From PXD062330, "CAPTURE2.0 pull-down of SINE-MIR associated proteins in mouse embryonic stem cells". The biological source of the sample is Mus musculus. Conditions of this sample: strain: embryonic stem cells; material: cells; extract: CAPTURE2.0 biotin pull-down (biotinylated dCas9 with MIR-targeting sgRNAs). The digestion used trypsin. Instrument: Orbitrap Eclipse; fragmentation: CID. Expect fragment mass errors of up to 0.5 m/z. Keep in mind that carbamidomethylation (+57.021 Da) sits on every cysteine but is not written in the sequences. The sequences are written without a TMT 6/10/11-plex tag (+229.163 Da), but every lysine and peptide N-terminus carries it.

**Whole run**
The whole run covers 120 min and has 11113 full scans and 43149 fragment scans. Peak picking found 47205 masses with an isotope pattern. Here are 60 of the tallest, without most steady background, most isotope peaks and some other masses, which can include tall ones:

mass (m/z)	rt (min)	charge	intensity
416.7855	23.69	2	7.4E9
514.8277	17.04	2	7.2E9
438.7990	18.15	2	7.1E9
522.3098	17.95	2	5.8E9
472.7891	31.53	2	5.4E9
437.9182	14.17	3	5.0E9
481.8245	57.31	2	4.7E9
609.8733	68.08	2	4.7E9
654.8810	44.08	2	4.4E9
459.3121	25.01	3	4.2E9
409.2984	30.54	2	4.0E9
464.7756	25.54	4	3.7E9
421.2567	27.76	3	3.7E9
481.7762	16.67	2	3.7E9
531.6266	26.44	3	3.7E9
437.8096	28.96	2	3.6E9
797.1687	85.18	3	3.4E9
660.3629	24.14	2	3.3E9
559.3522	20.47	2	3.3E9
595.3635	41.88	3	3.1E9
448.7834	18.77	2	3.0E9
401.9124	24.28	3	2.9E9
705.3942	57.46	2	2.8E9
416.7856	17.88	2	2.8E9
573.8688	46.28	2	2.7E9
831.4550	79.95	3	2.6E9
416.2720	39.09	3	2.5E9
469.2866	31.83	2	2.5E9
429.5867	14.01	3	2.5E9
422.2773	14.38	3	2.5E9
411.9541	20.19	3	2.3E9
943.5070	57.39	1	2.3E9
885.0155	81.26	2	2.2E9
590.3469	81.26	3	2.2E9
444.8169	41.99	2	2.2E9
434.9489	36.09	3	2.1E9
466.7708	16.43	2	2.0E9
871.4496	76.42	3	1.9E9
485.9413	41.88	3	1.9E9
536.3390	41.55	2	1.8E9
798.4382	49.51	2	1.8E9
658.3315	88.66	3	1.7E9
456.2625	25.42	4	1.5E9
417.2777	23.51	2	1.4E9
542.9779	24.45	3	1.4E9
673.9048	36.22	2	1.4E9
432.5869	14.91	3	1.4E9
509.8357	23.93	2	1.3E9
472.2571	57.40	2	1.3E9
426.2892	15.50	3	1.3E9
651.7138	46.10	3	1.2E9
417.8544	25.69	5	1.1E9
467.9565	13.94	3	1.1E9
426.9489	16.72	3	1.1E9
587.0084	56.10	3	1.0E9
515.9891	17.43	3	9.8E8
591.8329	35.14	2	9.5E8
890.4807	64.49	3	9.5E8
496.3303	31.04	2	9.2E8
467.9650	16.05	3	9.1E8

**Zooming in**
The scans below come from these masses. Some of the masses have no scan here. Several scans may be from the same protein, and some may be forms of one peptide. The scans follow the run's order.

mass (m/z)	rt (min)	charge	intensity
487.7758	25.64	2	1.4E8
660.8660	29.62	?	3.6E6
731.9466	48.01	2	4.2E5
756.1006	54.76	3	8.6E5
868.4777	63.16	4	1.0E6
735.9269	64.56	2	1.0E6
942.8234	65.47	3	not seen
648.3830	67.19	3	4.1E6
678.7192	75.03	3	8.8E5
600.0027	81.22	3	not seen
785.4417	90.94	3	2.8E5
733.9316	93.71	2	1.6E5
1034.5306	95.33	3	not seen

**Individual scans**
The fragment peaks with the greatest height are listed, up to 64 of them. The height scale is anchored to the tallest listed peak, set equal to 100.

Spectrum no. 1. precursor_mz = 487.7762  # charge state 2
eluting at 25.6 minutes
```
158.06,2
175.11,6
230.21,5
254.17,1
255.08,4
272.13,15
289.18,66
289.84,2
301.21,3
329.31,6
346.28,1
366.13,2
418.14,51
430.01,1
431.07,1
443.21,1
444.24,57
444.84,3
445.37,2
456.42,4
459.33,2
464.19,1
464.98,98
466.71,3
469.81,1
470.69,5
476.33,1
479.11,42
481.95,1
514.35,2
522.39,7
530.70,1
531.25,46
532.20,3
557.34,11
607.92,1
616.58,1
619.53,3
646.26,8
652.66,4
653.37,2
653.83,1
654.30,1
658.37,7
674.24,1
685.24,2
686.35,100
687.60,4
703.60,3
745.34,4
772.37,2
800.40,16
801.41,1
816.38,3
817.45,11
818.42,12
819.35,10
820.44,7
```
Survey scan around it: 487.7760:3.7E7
Peptide: ITDSGPR
Reliability: medium, 80%
Peak labels: y1-NH3 = 158.06 | y1 = 175.11 | y2-NH3 = 255.08 | y2 = 272.13 | b2 = 444.24 | precursor-H2O²⁺ = 479.11 | y5 = 531.25 | y5+i = 532.20 | b4 = 646.26 | b6 = 800.40 | b6+i = 801.41

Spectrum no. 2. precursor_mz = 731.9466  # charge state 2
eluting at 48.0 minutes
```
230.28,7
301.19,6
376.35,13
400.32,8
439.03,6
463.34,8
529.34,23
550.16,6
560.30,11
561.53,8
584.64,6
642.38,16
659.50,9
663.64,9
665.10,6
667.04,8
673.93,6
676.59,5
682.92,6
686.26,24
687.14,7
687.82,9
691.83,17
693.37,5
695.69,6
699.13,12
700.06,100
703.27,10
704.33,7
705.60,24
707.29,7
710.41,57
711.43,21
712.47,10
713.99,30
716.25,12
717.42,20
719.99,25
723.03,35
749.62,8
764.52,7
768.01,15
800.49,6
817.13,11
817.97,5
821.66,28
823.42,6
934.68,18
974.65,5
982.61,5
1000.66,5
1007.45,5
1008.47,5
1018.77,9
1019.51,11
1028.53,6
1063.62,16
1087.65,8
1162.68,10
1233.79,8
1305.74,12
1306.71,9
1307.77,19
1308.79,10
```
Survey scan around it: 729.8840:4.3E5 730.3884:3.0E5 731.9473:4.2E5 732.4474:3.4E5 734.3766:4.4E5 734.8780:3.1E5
Peptide: AVEIGTSLSK
Reliability: high, 99%
Peak labels: b1 = 301.19 | y1 = 376.35 | b2 = 400.32 | y2 = 463.34 | b3 = 529.34 | b4 = 642.38 | y4 = 663.64 | precursor-H2O²⁺ = 723.03 | y5 = 764.52 | b6 = 800.49 | y6 = 821.66 | y7 = 934.68 | b8-H2O = 982.61 | b8 = 1000.66 | y8 = 1063.62 | b9 = 1087.65 | y9 = 1162.68

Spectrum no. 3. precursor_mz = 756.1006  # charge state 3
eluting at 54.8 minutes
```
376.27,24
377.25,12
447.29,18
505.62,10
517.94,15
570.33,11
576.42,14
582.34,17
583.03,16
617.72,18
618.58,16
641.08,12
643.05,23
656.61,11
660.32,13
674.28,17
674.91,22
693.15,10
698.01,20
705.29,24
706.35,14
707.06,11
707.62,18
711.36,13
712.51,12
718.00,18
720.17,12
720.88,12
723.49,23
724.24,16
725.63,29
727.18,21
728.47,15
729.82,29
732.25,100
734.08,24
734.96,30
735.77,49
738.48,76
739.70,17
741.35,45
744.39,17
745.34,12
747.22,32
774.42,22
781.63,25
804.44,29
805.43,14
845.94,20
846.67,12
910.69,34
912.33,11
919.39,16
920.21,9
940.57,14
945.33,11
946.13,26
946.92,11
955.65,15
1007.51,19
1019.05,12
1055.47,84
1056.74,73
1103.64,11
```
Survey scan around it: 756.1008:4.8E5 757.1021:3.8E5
Peptide: FSNKVEAIDVEEAK
Reliability: high, 99%
Peak labels: y1 = 376.27 | y2 = 447.29 | b5²⁺ = 517.94 | y3 = 576.42 | b6²⁺ = 582.34 | y4 = 705.29 | y4+i = 706.35 | b9²⁺ = 732.25 | b10²⁺ = 781.63 | y5 = 804.44 | y5+i = 805.43 | b11²⁺ = 845.94 | b12²⁺ = 910.69 | y6 = 919.39 | y6+i = 920.21 | y8 = 1103.64

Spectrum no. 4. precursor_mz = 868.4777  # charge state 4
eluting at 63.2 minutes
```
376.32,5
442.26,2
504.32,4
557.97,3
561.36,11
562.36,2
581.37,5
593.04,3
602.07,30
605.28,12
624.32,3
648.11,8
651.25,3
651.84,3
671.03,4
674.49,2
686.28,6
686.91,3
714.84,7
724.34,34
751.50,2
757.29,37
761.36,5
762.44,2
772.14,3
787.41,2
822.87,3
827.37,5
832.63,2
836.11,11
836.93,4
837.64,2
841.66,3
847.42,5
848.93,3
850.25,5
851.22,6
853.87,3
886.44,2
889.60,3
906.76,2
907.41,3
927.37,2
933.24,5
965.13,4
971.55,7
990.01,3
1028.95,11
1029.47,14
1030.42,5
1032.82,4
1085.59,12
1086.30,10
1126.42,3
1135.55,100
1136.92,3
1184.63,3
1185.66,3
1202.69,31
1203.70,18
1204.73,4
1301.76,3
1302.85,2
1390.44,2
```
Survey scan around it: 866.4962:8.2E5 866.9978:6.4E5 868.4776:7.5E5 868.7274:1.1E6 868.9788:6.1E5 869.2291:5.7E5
Peptide: KGLQVDLQSDGAAAEDIVPSEQSLGQK
Reliability: high, 99%
Peak labels: y1 = 376.32 | y2 = 504.32 | y3 = 561.36 | y3+i = 562.36 | y9²⁺ = 602.07 | y4 = 674.49 | b12²⁺ = 836.11 | y6 = 889.60 | y17²⁺ = 965.13 | b15²⁺ = 971.55 | b16²⁺ = 1029.47 | b17²⁺ = 1085.59 | b18²⁺ = 1135.55 | y9-H2O = 1184.63 | y9 = 1202.69 | y9+i = 1203.70 | y10 = 1301.76 | y10+i = 1302.85

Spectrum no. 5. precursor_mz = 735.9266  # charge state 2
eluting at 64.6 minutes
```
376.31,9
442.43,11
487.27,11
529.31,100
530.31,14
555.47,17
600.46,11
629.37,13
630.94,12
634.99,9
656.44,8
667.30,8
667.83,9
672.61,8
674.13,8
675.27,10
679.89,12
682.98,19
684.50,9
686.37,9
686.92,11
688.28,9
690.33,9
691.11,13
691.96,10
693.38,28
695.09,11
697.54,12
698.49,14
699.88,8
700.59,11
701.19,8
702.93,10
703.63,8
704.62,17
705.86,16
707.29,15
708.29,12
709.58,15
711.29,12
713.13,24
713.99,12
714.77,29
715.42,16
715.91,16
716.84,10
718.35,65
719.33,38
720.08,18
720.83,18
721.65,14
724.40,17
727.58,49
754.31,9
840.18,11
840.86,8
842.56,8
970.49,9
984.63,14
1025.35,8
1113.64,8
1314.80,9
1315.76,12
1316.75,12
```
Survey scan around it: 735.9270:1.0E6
Peptide: QEILEQVLNR
Reliability: fairly high, 90%
Peak labels: b2 = 487.27 | b3 = 600.46 | y5 = 629.37 | b5 = 842.56 | b6 = 970.49 | y8 = 984.63 | y9 = 1113.64

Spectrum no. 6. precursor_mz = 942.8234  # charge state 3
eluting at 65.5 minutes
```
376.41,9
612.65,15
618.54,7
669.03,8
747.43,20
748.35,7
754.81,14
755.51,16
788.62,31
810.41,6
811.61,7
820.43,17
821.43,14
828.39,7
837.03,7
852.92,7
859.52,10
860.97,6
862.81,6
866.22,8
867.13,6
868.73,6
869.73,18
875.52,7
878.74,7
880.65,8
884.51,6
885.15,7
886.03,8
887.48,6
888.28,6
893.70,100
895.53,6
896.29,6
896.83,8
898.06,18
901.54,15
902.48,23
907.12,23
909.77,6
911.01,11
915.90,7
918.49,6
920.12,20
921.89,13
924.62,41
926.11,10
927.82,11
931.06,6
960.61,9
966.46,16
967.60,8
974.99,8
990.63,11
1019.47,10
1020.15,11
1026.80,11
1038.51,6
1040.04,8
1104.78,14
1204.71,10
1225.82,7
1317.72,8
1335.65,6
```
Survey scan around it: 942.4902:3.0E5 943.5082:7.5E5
Peptide: DLSQDIHGQLGDIDQDVEIEK isolated at M+1
Reliability: high, 99%
Peak labels: y1 = 376.41 | b9²⁺ = 612.65 | y3 = 618.54 | b10²⁺ = 669.03 | y4 = 747.43 | y4+i = 748.35 | b12²⁺ = 754.81 | b5 = 788.62 | b13²⁺ = 811.61 | y13²⁺ = 866.22 | b6-NH3 = 884.51 | b6 = 901.54 | b16²⁺ = 990.63 | y16²⁺ = 1019.47 | b7 = 1038.51 | b17²⁺ = 1040.04 | b18²⁺ = 1104.78 | y8 = 1204.71 | b20²⁺ = 1225.82 | y9 = 1317.72

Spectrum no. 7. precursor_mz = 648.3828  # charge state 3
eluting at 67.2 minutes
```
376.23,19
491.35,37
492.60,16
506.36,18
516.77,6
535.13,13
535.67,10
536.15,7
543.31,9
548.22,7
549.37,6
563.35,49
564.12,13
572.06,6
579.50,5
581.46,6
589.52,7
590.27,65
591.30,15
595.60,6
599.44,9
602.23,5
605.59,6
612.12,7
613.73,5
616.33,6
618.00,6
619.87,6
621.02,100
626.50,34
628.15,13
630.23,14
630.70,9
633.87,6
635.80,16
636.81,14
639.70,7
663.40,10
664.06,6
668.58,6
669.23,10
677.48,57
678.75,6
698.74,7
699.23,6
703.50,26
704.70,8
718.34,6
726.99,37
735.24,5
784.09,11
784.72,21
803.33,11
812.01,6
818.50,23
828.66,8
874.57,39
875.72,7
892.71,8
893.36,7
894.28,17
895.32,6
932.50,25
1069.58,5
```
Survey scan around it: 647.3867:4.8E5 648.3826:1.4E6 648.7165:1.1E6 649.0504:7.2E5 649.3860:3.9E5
Peptide: TIVLFAHNDLVDK
Reliability: high, 99%
Peak labels: y1 = 376.23 | y2 = 491.35 | b7²⁺ = 506.36 | y7²⁺ = 535.67 | b3 = 543.31 | b8²⁺ = 563.35 | y3 = 590.27 | y3+i = 591.30 | b9²⁺ = 621.02 | b10²⁺ = 677.48 | y4 = 703.50 | y4+i = 704.70 | b11²⁺ = 726.99 | b12²⁺ = 784.72 | y5 = 818.50 | b6 = 874.57 | b6+i = 875.72 | y6 = 932.50 | y7 = 1069.58

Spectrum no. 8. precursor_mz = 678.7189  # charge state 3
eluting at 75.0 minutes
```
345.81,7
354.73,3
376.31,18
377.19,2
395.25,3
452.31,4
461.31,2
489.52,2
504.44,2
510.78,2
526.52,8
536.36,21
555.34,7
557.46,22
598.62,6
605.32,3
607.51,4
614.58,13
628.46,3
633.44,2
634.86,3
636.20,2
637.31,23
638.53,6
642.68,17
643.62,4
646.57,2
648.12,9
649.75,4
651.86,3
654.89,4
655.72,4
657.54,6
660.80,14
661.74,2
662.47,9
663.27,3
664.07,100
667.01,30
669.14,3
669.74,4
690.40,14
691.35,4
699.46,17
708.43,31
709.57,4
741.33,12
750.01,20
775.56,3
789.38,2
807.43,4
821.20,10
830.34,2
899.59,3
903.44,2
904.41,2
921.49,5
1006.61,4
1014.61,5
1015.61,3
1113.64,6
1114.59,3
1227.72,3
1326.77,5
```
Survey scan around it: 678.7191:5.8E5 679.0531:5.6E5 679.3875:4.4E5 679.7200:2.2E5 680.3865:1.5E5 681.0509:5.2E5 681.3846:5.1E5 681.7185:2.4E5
Peptide: LVIWGTDVNVATCK
Reliability: high, 99%
Peak labels: y4²⁺ = 354.73 | y1 = 376.31 | y1+i = 377.19 | y6²⁺ = 461.31 | y7²⁺ = 510.78 | y2 = 536.36 | b3 = 555.34 | b8²⁺ = 557.46 | b9²⁺ = 614.58 | y3 = 637.31 | b10²⁺ = 664.07 | y4-H2O or b11-H2O²⁺ = 690.40 | b11²⁺ = 699.46 | y4 = 708.43 | y4+i = 709.57 | b12²⁺ = 750.01 | y5 = 807.43 | b13-H2O²⁺ = 821.20 | b6 = 899.59 | y6 = 921.49 | b7 = 1014.61 | b7+i = 1015.61 | b8 = 1113.64 | b8+i = 1114.59 | b9 = 1227.72 | b10 = 1326.77

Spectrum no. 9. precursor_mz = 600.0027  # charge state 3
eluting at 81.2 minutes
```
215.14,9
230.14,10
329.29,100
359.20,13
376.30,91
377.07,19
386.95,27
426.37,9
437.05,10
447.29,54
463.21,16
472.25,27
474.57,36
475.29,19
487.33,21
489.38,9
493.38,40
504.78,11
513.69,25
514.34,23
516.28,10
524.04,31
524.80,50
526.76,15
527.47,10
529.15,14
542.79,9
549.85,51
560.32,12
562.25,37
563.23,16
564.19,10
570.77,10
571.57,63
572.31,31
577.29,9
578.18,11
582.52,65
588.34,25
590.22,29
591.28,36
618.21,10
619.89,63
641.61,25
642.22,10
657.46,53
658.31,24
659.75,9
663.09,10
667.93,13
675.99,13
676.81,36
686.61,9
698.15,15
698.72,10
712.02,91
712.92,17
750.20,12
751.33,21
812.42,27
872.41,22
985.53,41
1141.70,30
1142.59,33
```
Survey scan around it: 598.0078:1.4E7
Peptide: FLQCFTDPLAK
Reliability: high, 99%
Peak labels: y4²⁺ = 329.29 | y1-NH3 = 359.20 | y1 = 376.30 | y5²⁺ = 386.95 | y2 = 447.29 | b5²⁺ = 463.21 | b2-H2O = 472.25 | b6-H2O²⁺ = 504.78 | b6²⁺ = 513.69 | y3 = 560.32 | b7-H2O²⁺ = 562.25 | b7²⁺ = 571.57 | y8²⁺ = 591.28 | b3 = 618.21 | b8²⁺ = 619.89 | y4 = 657.46 | y4+i = 658.31 | b9²⁺ = 676.81 | b7 = 1141.70

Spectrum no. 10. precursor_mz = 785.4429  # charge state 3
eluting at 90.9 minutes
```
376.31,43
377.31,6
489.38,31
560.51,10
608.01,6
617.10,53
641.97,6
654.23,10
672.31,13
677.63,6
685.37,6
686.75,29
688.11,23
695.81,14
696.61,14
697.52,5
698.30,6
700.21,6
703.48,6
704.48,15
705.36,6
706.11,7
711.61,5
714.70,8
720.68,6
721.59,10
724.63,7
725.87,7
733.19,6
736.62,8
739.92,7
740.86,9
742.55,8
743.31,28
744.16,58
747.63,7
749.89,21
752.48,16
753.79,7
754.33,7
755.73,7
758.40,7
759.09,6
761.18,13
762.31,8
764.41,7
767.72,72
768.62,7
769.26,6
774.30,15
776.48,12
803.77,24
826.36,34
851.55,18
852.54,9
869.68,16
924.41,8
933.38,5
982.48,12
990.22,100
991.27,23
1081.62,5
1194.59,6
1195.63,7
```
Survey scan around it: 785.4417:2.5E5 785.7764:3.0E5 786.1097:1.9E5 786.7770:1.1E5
Peptide: NSQLASSIMQTLFSQLK
Reliability: fairly high, 90%
Peak labels: y1 = 376.31 | y1+i = 377.31 | y2 = 489.38 | b4 = 672.31 | b11²⁺ = 695.81 | y4 = 704.48 | y4+i = 705.36 | b5 or b12-H2O²⁺ = 743.31 | b12²⁺ = 752.48 | b13²⁺ = 826.36 | y5 = 851.55 | y5+i = 852.54 | b14²⁺ = 869.68 | b16²⁺ = 990.22

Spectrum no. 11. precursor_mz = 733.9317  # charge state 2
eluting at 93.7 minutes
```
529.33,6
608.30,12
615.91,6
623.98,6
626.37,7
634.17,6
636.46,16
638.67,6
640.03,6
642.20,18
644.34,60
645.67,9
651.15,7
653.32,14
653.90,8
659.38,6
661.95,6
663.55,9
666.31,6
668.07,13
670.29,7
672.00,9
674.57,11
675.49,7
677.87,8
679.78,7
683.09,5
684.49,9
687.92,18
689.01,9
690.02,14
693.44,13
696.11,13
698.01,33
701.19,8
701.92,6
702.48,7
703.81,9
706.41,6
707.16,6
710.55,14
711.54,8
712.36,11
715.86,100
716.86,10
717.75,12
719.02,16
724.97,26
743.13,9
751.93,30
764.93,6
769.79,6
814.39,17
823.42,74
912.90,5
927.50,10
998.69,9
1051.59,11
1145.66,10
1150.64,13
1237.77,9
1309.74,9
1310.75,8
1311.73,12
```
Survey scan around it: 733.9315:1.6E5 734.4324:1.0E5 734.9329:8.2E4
Peptide: SVLDGIIAFFR
Reliability: high, 99%
Peak labels: b3 = 529.33 | b4-H2O = 626.37 | b4 = 644.34 | y5 = 653.32 | precursor-H2O²⁺ = 724.97 | b6 = 814.39 | y7 = 823.42 | b7 = 927.50 | b8 = 998.69 | y9 = 1051.59 | b9 = 1145.66 | y10 = 1150.64

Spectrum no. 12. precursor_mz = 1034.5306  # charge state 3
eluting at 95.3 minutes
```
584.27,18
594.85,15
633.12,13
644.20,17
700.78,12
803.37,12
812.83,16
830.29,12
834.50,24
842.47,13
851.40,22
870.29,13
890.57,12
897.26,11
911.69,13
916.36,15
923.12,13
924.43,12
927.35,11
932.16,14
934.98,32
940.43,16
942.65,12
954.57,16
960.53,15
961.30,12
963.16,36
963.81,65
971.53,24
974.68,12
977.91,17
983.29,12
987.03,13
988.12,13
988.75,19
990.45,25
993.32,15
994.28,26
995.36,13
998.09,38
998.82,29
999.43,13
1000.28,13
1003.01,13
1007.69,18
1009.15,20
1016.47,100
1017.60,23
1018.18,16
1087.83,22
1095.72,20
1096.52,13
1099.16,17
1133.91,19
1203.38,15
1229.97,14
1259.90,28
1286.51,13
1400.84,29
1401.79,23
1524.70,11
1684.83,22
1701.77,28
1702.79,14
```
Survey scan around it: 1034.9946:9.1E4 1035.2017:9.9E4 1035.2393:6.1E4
Peptide: QLISYPQEVIPTFDMAVNEIFFDR
Reliability: low, 60%
Peak labels: y4 = 584.27 | y13²⁺ = 803.37 | b5 = 834.50 | y14²⁺ = 851.40 | y7 = 940.43 | b19²⁺ = 1203.38 | b20²⁺ or y21²⁺ = 1259.90 | b10 = 1400.84 | b10+i = 1401.79 | y14 = 1701.77 | y14+i = 1702.79

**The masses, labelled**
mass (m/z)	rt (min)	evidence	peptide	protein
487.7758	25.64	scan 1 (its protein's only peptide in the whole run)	ITDSGPR (uncertain)	env, if the peptide is right (rests on one peptide)
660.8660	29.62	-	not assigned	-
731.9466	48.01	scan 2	AVEIGTSLSK	Fanci
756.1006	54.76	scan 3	FSNKVEAIDVEEAK	Mcm4
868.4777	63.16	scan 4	KGLQVDLQSDGAAAEDIVPSEQSLGQK	Mcm4
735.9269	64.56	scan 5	QEILEQVLNR	Fanci
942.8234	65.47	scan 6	DLSQDIHGQLGDIDQDVEIEK isolated at M+1	Fanci
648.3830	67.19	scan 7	TIVLFAHNDLVDK	Mcm4
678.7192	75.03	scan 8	LVIWGTDVNVATCK	Mcm4
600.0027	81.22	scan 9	FLQCFTDPLAK	Mcm4
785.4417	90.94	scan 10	NSQLASSIMQTLFSQLK	Fanci
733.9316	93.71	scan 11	SVLDGIIAFFR	Fanci
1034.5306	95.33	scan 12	QLISYPQEVIPTFDMAVNEIFFDR (uncertain)	Mcm4, if the peptide is right

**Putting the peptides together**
- Scans 2, 5, 6, 10 and 11: 5 peptides of Fanconi anemia group I protein homolog (Fanci, Q8K368). These scans cover residues 228-238, 403-412, 438-447, 615-631 and 1044-1064 of its 1330 residues.
- Scans 3, 4, 7, 8 and 9: 5 peptides of DNA replication licensing factor MCM4 (Mcm4, P49717). These scans cover residues 122-162, 168-178, 368-380 and 748-761 of its 862 residues. Scan 12 may belong here too.